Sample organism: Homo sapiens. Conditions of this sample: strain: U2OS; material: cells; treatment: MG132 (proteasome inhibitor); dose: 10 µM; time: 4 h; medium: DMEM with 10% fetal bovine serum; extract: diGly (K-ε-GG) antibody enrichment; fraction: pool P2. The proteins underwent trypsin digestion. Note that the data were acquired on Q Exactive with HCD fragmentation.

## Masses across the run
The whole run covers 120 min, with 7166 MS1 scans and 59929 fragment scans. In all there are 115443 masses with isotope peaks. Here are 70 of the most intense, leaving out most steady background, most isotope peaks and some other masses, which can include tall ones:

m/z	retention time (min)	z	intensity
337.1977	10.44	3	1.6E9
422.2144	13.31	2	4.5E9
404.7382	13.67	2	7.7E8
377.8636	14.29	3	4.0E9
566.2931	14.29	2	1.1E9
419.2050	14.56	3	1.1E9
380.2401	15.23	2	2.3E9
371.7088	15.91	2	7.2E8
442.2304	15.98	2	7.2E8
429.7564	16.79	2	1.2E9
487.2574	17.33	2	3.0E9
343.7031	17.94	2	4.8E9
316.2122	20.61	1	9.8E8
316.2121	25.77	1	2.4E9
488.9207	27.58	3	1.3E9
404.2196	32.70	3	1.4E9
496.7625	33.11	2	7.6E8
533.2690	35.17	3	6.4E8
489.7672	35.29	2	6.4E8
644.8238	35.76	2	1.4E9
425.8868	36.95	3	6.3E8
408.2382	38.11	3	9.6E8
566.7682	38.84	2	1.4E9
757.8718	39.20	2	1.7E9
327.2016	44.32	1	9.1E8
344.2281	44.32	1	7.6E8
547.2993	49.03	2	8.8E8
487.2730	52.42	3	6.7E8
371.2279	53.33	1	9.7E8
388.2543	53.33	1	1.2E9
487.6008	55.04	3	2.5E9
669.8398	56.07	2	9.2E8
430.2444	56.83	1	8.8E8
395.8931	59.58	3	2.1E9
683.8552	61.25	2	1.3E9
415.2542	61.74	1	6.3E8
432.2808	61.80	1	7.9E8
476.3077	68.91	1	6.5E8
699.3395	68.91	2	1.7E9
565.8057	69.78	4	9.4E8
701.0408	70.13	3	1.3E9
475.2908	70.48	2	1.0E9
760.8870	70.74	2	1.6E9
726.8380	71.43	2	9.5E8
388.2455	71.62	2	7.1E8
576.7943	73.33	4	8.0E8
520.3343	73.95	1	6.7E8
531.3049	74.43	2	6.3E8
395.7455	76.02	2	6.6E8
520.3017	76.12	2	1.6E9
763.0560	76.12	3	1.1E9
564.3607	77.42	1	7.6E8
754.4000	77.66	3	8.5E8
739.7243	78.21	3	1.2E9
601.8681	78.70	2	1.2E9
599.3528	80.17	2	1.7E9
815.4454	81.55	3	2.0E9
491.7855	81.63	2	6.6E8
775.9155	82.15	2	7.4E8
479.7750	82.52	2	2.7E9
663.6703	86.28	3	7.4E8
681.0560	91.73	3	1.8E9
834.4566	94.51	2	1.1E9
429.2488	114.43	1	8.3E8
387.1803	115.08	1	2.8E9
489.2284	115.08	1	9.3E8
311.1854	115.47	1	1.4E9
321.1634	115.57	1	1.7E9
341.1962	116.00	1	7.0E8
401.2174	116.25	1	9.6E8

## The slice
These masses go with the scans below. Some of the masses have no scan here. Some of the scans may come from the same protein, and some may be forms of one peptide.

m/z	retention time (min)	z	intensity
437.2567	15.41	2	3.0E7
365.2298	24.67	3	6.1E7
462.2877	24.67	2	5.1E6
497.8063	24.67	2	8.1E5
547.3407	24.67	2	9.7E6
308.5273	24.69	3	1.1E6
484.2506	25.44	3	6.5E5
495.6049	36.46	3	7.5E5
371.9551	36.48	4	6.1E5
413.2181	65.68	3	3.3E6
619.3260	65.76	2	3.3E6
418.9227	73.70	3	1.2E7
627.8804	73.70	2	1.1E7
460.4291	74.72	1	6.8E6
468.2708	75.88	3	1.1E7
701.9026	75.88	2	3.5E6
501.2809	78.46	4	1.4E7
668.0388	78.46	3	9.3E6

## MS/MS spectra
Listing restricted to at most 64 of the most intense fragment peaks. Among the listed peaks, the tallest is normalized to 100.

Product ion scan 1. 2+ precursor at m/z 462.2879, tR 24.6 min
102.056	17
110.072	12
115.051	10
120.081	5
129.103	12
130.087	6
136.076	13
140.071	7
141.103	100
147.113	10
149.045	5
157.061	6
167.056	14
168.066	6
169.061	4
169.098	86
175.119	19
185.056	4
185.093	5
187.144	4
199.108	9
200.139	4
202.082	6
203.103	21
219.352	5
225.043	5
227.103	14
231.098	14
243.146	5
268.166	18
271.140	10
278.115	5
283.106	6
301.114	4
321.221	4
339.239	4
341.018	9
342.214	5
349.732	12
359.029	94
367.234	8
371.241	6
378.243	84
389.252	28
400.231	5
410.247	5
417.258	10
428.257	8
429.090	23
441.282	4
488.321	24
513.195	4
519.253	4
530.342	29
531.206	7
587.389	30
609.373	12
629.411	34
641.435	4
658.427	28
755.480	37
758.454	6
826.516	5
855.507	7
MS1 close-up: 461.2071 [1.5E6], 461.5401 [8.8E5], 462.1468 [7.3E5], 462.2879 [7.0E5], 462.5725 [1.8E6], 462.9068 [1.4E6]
Likeliest peptide: PAPAVVK(gg)K
Confidence: high
From: Large ribosomal subunit protein eL8 (RPL7A, P62424)
Fragment matches: 147.113 y(1) +K, 389.252 y(2) +K(gg), 488.321 y(3) +V, 587.389 y(4) +V, 658.427 y(5) +A, 755.480 y(6) +P, 378.243 y(6)++, 826.516 y(7) +A, 169.098 b(2) +PA, 129.103 y(1)-H2O, 130.087 y(1)-NH3, 371.241 y(2)-H2O, 141.103 a(2), 268.166 int. PAV, 342.214 int. VK(gg), 367.234 int. PAVV, 441.282 int. VVK(gg), 609.373 int. PAVVK(gg)

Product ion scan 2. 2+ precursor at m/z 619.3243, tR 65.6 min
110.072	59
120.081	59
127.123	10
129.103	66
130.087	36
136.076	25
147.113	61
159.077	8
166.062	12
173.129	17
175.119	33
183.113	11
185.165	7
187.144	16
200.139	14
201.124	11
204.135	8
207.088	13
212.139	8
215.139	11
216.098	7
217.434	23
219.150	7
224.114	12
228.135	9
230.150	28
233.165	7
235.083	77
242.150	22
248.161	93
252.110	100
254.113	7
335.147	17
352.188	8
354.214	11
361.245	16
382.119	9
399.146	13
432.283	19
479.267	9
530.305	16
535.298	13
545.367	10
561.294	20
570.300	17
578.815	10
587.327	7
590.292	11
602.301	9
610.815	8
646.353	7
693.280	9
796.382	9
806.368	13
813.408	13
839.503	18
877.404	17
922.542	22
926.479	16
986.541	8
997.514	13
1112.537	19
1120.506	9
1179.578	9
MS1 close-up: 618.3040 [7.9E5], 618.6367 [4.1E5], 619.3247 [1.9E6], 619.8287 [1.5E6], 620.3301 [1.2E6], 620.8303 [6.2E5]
Likeliest peptide: NHM(ox)FFIAITK
Confidence: high
From: Ral GTPase-activating protein subunit alpha-2 (RALGAPA2, Q2PPJ7)
Fragment matches: 147.113 y(1) +K, 248.161 y(2) +T, 361.245 y(3) +I, 432.283 y(4) +A, 545.367 y(5) +I, 839.503 y(7) +FF, 986.541 y(8) +M(ox), 252.110 b(2) +NH, 399.146 b(3) +M(ox), 693.280 b(5) +FF, 806.368 b(6) +I, 877.404 b(7) +A, 129.103 y(1)-H2O, 130.087 y(1)-NH3, 230.150 y(2)-H2O, 922.542 y(8)-CH4SO, 235.083 b(2)-NH3, 335.147 b(3)-CH4SO, 382.119 b(3)-NH3, 813.408 b(7)-CH4SO, 224.114 a(2), 587.327 precursor-CH4SO++, 610.815 precursor-NH3++, 187.144 int. IT-CO, 215.139 int. IT, 479.267 int. FFIA, 110.072 immonium H, 120.081 immonium F

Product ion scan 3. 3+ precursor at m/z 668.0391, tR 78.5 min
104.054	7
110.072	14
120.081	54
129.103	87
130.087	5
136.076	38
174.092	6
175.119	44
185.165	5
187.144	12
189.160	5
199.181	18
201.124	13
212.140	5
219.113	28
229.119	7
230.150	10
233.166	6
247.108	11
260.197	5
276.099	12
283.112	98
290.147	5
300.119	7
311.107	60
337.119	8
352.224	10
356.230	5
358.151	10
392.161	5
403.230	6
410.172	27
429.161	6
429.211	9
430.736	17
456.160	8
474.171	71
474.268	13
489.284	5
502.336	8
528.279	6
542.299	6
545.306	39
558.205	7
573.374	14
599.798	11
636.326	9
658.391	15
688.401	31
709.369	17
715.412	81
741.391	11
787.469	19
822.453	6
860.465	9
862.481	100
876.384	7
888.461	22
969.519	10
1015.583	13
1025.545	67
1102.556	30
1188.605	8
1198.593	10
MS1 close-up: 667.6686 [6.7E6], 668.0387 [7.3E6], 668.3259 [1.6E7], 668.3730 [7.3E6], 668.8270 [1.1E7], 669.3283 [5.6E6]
Likeliest peptide: LIDRENFVDIVDAK(gg)LK
Confidence: high
From: Cytochrome c oxidase assembly factor 1 homolog (COA1, Q9GZY4)
Fragment matches: 260.197 y(2) +LK, 502.336 y(3) +K(gg), 573.374 y(4) +A, 688.401 y(5) +D, 787.469 y(6) +V, 1015.583 y(8) +DI, 741.391 b(6), 888.461 b(7) +F, 1102.556 b(9) +VD, 129.103 y(1)-H2O, 130.087 y(1)-NH3, 969.519 b(8)-H2O, 199.181 a(2), 860.465 a(7), 429.211 int. DAK(gg), 528.279 int. VDAK(gg), 542.299 int. DAK(gg)L, 120.081 immonium F

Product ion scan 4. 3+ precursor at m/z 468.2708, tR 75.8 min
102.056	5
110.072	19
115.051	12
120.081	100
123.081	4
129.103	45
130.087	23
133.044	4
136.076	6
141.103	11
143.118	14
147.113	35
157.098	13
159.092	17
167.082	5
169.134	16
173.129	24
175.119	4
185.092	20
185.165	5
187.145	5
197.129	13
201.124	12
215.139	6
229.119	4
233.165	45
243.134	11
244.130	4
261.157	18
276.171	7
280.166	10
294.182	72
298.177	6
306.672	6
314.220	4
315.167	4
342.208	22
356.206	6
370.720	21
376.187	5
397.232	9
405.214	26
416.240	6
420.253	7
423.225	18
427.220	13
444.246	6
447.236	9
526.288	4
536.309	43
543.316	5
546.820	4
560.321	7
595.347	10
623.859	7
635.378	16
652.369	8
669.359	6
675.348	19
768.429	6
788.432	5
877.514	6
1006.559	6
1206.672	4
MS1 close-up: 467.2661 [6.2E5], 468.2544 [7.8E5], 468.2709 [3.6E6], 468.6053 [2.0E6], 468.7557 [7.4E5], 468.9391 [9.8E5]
Likeliest peptide: VPSLEK(gg)VLEFK
Confidence: high
From: Guanine nucleotide-exchange factor SEC12 (PREB, Q9HCU5)
Fragment matches: 147.113 y(1) +K, 294.182 y(2) +F, 423.225 y(3) +E, 536.309 y(4) +L, 635.378 y(5) +V, 877.514 y(6) +K(gg), 1006.559 y(7) +E, 560.321 y(8)++ +L, 1206.672 y(9) +S, 652.369 y(10)++ +P, 197.129 b(2) +VP, 526.288 b(5) +SLE, 768.429 b(6) +K(gg), 129.103 y(1)-H2O, 130.087 y(1)-NH3, 276.171 y(2)-H2O, 405.214 y(3)-H2O, 169.134 a(2), 157.098 int. PS-CO, 167.082 int. PS-H2O, 173.129 int. SL-CO, 185.092 int. PS, 201.124 int. SL, 215.139 int. LE-CO, 243.134 int. LE, 280.166 int. PSL-H2O, 298.177 int. PSL, 427.220 int. PSLE, 669.359 int. PSLEK(gg), 102.056 immonium E, 120.081 immonium F

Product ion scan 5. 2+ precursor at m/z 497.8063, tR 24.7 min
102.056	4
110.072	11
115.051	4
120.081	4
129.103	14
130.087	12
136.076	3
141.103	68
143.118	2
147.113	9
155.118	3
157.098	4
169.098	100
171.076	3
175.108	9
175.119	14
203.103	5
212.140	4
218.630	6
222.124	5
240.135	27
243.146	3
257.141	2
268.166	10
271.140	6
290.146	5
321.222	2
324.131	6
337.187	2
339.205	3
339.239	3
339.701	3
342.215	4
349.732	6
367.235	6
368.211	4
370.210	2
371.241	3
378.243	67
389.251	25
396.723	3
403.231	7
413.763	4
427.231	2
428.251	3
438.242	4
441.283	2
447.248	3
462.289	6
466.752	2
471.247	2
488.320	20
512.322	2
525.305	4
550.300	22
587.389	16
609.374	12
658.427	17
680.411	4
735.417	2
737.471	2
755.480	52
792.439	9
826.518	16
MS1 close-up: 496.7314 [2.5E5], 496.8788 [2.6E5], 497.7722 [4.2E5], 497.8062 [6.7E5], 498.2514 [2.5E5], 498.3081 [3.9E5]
Compared with scan 1, this peptide measures about 71.04 Da heavier. The two peak together, so the shorter may have broken off the longer in the ion source. The peaks in common include scan 1's y(1), y(2), y(3), y(4), y(5), y(6), y(6)++ and y(7). Moved by the same mass: that scan's b(2) to 240.135 (b(3) here).
Likeliest peptide: APAPAVVK(gg)K
Confidence: high
From: Large ribosomal subunit protein eL8 (RPL7A, P62424)
Fragment matches: 147.113 y(1) +K, 389.251 y(2) +K(gg), 488.320 y(3) +V, 587.389 y(4) +V, 658.427 y(5) +A, 755.480 y(6) +P, 378.243 y(6)++, 826.518 y(7) +A, 413.763 y(7)++, 462.289 y(8)++ +P, 169.098 b(2) +AP, 240.135 b(3) +A, 337.187 b(4) +P, 129.103 y(1)-H2O, 130.087 y(1)-NH3, 371.241 y(2)-H2O, 222.124 b(3)-H2O, 141.103 a(2), 212.140 a(3), 268.166 int. PAV, 339.205 int. APAV, 342.215 int. VK(gg), 367.235 int. PAVV, 441.283 int. VVK(gg), 512.322 int. AVVK(gg), 609.374 int. PAVVK(gg)

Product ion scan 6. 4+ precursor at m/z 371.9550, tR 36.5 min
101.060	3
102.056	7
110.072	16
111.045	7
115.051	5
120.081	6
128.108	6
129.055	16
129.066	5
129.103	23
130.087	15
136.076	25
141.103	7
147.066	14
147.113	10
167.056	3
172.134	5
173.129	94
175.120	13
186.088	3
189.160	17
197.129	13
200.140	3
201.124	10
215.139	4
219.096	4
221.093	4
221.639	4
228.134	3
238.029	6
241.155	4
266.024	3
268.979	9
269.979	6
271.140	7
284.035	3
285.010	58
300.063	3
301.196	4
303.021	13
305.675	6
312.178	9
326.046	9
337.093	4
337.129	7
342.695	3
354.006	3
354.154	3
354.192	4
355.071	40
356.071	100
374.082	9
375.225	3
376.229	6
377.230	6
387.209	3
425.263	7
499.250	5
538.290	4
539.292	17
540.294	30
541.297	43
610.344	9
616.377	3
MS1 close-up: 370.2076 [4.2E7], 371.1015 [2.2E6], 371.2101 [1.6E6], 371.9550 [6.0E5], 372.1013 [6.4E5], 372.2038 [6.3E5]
Likeliest peptide: LK(gg)INEYGQIHR
Confidence: fairly high
From: Matrilin-3 (MATN3, O15232)
Fragment matches: 175.120 y(1) +R, 312.178 y(2) +H, 425.263 y(3) +I, 610.344 y(5) +GQ, 305.675 y(5)++, 387.209 y(6)++ +Y, 102.056 immonium E, 110.072 immonium H, 136.076 immonium Y

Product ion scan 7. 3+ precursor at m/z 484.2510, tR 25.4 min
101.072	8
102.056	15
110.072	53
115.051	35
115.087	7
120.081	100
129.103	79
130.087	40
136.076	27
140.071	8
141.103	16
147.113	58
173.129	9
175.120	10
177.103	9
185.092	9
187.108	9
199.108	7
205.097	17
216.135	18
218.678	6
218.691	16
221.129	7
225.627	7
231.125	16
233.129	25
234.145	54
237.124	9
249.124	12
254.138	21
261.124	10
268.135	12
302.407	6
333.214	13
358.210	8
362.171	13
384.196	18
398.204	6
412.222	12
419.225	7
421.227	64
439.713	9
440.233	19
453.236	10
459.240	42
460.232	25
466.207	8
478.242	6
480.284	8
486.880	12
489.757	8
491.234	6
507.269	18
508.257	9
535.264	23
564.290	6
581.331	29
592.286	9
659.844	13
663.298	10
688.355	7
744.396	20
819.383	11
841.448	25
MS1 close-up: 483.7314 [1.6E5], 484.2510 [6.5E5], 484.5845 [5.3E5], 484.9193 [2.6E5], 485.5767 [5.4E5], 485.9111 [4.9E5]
Likeliest peptide: ETK(gg)HPYTFVSK
Confidence: high
From: PACRG-like protein (PACRGL, Q8N7B6)
Fragment matches: 147.113 y(1) +K, 234.145 y(2) +S, 333.214 y(3) +V, 480.284 y(4) +F, 581.331 y(5) +T, 744.396 y(6) +Y, 841.448 y(7) +P, 421.227 y(7)++, 489.757 y(8)++ +H, 237.124 b(3)++ +ETK(gg), 129.103 y(1)-H2O, 130.087 y(1)-NH3, 216.135 y(2)-H2O, 412.222 y(7)-H2O++, 592.286 b(4)-H2O, 102.056 a(1), 478.242 precursor-H2O+++, 187.108 int. VS, 221.129 int. TF-CO, 233.129 int. PY-CO, 249.124 int. TF, 261.124 int. PY, 362.171 int. PYT, 110.072 immonium H, 120.081 immonium F, 136.076 immonium Y

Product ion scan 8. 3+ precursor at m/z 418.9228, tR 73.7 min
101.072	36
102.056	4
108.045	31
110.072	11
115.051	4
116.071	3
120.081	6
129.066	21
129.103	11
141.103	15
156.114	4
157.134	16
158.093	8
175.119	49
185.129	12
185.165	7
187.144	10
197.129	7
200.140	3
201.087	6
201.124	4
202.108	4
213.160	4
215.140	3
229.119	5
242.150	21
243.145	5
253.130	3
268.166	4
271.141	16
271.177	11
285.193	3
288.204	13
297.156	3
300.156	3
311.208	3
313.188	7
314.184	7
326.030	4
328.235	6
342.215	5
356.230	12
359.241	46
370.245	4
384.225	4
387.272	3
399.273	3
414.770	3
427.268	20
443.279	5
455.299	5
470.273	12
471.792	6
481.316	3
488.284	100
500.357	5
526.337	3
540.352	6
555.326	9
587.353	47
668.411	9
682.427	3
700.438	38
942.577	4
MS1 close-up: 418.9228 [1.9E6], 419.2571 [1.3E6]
Likeliest peptide: GALAK(gg)LVEAIR
Confidence: high
From: Large ribosomal subunit protein eL8 (RPL7A, P62424)
Fragment matches: 175.119 y(1) +R, 288.204 y(2) +I, 359.241 y(3) +A, 488.284 y(4) +E, 587.353 y(5) +V, 700.438 y(6) +L, 942.577 y(7) +K(gg), 471.792 y(7)++, 129.066 b(2) +GA, 242.150 b(3) +L, 313.188 b(4) +A, 555.326 b(5) +K(gg), 668.411 b(6) +L, 158.093 y(1)-NH3, 271.177 y(2)-NH3, 342.215 y(3)-NH3, 470.273 y(4)-H2O, 682.427 y(6)-H2O, 101.072 a(2), 285.193 a(4), 157.134 int. AL-CO, 185.129 int. AL, 185.165 int. LV-CO, 201.087 int. EA, 201.124 int. VE-CO, 213.160 int. LV, 229.119 int. VE, 300.156 int. VEA, 314.184 int. AK(gg), 328.235 int. K(gg)L-CO, 356.230 int. K(gg)L, 427.268 int. LAK(gg), 455.299 int. K(gg)LV, 526.337 int. AK(gg)LV, 540.352 int. LAK(gg)L, 102.056 immonium E

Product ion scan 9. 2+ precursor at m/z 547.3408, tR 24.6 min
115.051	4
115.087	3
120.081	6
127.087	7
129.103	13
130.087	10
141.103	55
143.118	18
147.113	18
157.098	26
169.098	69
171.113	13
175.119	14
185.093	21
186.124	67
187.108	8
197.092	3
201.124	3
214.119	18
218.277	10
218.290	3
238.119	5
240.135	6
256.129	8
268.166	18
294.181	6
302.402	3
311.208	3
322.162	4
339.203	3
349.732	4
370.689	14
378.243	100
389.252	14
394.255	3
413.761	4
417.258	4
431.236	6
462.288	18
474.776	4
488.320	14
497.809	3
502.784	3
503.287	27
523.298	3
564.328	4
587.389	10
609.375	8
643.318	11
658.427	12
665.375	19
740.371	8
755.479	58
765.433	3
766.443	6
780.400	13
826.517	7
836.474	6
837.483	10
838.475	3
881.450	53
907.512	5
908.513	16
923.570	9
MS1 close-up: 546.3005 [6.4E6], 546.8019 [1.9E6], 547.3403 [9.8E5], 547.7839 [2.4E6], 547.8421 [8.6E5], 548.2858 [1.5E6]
Relative to scan 5, this peptide measures about 99.07 Da heavier. The two peak together, so the shorter may have broken off the longer in the ion source. The peaks in common include scan 5's y(3), y(4), y(5), y(6), y(6)++, y(7), y(7)++ and y(8)++. Shifted by that mass: scan 5's b(2) to 268.166 (b(3) here), b(3) to 339.203 (b(4) here).
Likeliest peptide: VAPAPAVVK(gg)K
Confidence: high
From: Large ribosomal subunit protein eL8 (RPL7A, P62424)
Fragment matches: 147.113 y(1) +K, 389.252 y(2) +K(gg), 488.320 y(3) +V, 587.389 y(4) +V, 658.427 y(5) +A, 755.479 y(6) +P, 378.243 y(6)++, 826.517 y(7) +A, 413.761 y(7)++, 923.570 y(8) +P, 462.288 y(8)++, 497.809 y(9)++ +A, 171.113 b(2) +VA, 268.166 b(3) +P, 339.203 b(4) +A, 129.103 y(1)-H2O, 130.087 y(1)-NH3, 143.118 a(2), 311.208 a(4), 240.135 int. APA, 609.375 int. PAVVK(gg)

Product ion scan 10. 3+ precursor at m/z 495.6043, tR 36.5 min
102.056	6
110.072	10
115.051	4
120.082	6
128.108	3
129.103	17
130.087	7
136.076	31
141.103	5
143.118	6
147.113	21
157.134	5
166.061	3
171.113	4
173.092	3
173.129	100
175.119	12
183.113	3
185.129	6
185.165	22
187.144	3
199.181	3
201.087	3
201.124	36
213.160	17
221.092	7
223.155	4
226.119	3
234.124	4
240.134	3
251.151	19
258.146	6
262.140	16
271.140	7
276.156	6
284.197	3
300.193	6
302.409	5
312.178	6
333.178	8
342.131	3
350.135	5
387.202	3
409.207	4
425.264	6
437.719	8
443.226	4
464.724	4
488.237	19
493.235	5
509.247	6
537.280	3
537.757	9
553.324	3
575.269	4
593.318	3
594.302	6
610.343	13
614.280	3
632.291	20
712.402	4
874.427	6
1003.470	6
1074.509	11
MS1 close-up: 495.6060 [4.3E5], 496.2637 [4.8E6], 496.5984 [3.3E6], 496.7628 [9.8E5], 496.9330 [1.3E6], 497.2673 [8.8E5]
The same neutral mass as scan 6, in a different charge state and at about the same time. Recurring here: that scan's y(1), y(2), y(3), y(5) and y(6)++.
Likeliest peptide: LK(gg)INEYGQIHR
Confidence: high
From: Matrilin-3 (MATN3, O15232)
Fragment matches: 175.119 y(1) +R, 312.178 y(2) +H, 425.264 y(3) +I, 553.324 y(4) +Q, 610.343 y(5) +G, 387.202 y(6)++ +Y, 712.402 b(5), 593.318 y(5)-NH3, 102.056 immonium E, 110.072 immonium H, 136.076 immonium Y

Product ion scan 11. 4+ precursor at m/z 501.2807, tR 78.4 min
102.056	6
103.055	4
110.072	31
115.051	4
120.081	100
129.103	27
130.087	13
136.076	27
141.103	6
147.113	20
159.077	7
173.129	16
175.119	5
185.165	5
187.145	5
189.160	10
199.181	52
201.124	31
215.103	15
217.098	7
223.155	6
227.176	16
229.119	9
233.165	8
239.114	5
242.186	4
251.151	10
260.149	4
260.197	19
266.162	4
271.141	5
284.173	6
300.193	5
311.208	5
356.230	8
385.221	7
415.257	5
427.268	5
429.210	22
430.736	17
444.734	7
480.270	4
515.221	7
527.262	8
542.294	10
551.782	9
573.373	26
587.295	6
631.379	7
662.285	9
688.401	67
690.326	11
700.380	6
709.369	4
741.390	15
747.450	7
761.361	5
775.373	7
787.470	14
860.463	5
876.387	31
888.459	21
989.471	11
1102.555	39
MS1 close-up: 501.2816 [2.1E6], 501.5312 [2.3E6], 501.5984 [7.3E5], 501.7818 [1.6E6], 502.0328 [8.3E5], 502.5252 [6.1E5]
The same neutral mass as scan 3, at another charge and at about the same time. Shared peaks include scan 3's b(6), b(7), b(9), y(2), y(4), y(5) and y(6).
Likeliest peptide: LIDRENFVDIVDAK(gg)LK
Confidence: high
From: Cytochrome c oxidase assembly factor 1 homolog (COA1, Q9GZY4)
Fragment matches: 147.113 y(1) +K, 260.197 y(2) +L, 573.373 y(4) +AK(gg), 688.401 y(5) +D, 787.470 y(6) +V, 227.176 b(2) +LI, 741.390 b(6), 888.459 b(7) +F, 444.734 b(7)++, 1102.555 b(9) +VD, 551.782 b(9)++, 129.103 y(1)-H2O, 130.087 y(1)-NH3, 242.186 y(2)-H2O, 199.181 a(2), 860.463 a(7), 201.124 int. ID-CO, 215.103 int. VD, 229.119 int. ID, 356.230 int. K(gg)L, 385.221 int. IDR, 427.268 int. AK(gg)L, 429.210 int. DAK(gg), 515.221 int. DREN, 542.294 int. DAK(gg)L, 102.056 immonium E, 120.081 immonium F

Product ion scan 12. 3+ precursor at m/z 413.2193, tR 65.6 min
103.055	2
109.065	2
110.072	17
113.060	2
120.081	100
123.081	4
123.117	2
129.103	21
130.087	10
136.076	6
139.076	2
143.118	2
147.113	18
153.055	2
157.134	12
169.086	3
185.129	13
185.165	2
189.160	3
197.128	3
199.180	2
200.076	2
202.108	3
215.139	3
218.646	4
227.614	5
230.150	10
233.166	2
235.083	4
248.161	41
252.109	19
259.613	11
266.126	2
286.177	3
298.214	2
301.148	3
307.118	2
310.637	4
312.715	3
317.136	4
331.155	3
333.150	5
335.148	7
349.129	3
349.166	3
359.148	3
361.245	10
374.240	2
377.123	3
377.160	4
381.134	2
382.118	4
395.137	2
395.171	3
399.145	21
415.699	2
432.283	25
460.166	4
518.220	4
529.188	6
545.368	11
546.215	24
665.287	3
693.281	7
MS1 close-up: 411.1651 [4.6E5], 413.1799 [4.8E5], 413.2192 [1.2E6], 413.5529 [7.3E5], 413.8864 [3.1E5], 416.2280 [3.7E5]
Same neutral mass as scan 2, in a different charge state and at about the same time. Shared peaks include that scan's b(2), b(3), b(5), y(1), y(2), y(3), y(4) and y(5).
Likeliest peptide: NHM(ox)FFIAITK
Confidence: high
From: Ral GTPase-activating protein subunit alpha-2 (RALGAPA2, Q2PPJ7)
Fragment matches: 147.113 y(1) +K, 248.161 y(2) +T, 361.245 y(3) +I, 432.283 y(4) +A, 545.368 y(5) +I, 252.109 b(2) +NH, 399.145 b(3) +M(ox), 200.076 b(3)++, 546.215 b(4) +F, 693.281 b(5) +F, 129.103 y(1)-H2O, 130.087 y(1)-NH3, 230.150 y(2)-H2O, 235.083 b(2)-NH3, 335.148 b(3)-CH4SO, 381.134 b(3)-H2O, 382.118 b(3)-NH3, 529.188 b(4)-NH3, 395.171 b(6)-NH3++, 518.220 a(4), 665.287 a(5), 157.134 int. IA-CO, 185.129 int. IA, 197.128 int. IT-H2O, 215.139 int. IT, 286.177 int. AIT, 298.214 int. IAI, 110.072 immonium H, 120.081 immonium F

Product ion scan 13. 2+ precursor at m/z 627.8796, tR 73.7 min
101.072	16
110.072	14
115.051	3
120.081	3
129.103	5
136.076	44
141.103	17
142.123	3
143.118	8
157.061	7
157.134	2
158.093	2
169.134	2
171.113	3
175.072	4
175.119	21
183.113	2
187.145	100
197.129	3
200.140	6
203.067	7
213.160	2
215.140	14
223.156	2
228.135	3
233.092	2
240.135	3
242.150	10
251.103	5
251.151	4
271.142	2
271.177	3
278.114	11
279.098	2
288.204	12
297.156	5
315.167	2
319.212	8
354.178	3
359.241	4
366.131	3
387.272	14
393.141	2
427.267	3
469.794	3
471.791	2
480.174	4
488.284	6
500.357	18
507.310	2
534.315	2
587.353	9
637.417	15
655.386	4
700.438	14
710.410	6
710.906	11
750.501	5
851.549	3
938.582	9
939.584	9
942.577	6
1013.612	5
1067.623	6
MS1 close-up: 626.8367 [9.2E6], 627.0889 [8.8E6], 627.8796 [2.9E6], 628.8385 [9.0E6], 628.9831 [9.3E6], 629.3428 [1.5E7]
Same neutral mass as scan 8, at another charge and at about the same time. The peaks in common include scan 8's y(1), y(2), y(3), y(4), y(5), y(6), y(7) and y(7)++.
Likeliest peptide: GALAK(gg)LVEAIR
Confidence: high
From: Large ribosomal subunit protein eL8 (RPL7A, P62424)
Fragment matches: 175.119 y(1) +R, 288.204 y(2) +I, 359.241 y(3) +A, 488.284 y(4) +E, 587.353 y(5) +V, 700.438 y(6) +L, 942.577 y(7) +K(gg), 471.791 y(7)++, 1013.612 y(8) +A, 507.310 y(8)++, 242.150 b(3) +GAL, 158.093 y(1)-NH3, 271.177 y(2)-NH3, 101.072 a(2), 427.267 int. LAK(gg)

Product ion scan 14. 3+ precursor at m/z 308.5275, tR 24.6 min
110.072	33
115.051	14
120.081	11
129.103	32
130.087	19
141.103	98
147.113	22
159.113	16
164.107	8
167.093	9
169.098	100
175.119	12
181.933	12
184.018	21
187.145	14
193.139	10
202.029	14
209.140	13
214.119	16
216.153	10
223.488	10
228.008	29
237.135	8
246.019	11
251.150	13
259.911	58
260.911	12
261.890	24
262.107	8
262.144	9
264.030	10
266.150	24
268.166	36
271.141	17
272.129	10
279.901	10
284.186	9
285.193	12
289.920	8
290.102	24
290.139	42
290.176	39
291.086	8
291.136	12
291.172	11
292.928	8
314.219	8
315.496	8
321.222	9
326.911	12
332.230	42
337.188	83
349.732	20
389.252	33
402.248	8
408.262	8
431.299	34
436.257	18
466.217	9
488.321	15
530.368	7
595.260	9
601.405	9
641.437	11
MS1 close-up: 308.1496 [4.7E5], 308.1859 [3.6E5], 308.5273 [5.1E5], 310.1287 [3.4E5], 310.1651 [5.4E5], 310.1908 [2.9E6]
The same neutral mass as scan 1, at another charge and at about the same time. Recurring here: that scan's b(2), y(1), y(2) and y(3).
Likeliest peptide: PAPAVVK(gg)K
Confidence: high
From: Large ribosomal subunit protein eL8 (RPL7A, P62424)
Fragment matches: 147.113 y(1) +K, 389.252 y(2) +K(gg), 488.321 y(3) +V, 169.098 b(2) +PA, 266.150 b(3) +P, 337.188 b(4) +A, 436.257 b(5) +V, 129.103 y(1)-H2O, 130.087 y(1)-NH3, 141.103 a(2), 408.262 a(5), 268.166 int. PAV

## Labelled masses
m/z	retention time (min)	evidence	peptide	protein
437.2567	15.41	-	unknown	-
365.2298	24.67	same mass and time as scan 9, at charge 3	VAPAPAVVK(gg)K	RPL7A
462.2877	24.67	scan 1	PAPAVVK(gg)K	RPL7A
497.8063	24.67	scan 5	APAPAVVK(gg)K	RPL7A
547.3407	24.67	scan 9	VAPAPAVVK(gg)K	RPL7A
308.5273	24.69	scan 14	PAPAVVK(gg)K	RPL7A
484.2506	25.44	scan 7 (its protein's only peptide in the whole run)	ETK(gg)HPYTFVSK	PACRGL (rests on one peptide)
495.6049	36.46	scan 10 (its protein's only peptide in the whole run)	LK(gg)INEYGQIHR	MATN3 (rests on one peptide)
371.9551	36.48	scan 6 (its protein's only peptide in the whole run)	LK(gg)INEYGQIHR	MATN3 (rests on one peptide)
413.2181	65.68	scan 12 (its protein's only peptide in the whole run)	NHM(ox)FFIAITK	RALGAPA2 (rests on one peptide)
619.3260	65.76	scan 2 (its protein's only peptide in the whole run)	NHM(ox)FFIAITK	RALGAPA2 (rests on one peptide)
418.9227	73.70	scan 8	GALAK(gg)LVEAIR	RPL7A
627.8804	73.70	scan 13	GALAK(gg)LVEAIR	RPL7A
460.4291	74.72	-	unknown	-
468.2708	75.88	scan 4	VPSLEK(gg)VLEFK	PREB
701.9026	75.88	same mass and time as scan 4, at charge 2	VPSLEK(gg)VLEFK	PREB
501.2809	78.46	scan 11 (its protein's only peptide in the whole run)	LIDRENFVDIVDAK(gg)LK	COA1 (rests on one peptide)
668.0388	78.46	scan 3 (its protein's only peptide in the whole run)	LIDRENFVDIVDAK(gg)LK	COA1 (rests on one peptide)

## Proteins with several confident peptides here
- Scans 1, 5, 8, 9, 13 and 14: 4 peptides of Large ribosomal subunit protein eL8 (RPL7A, P62424). These scans cover residues 12-21 and 213-223 of its 266 residues.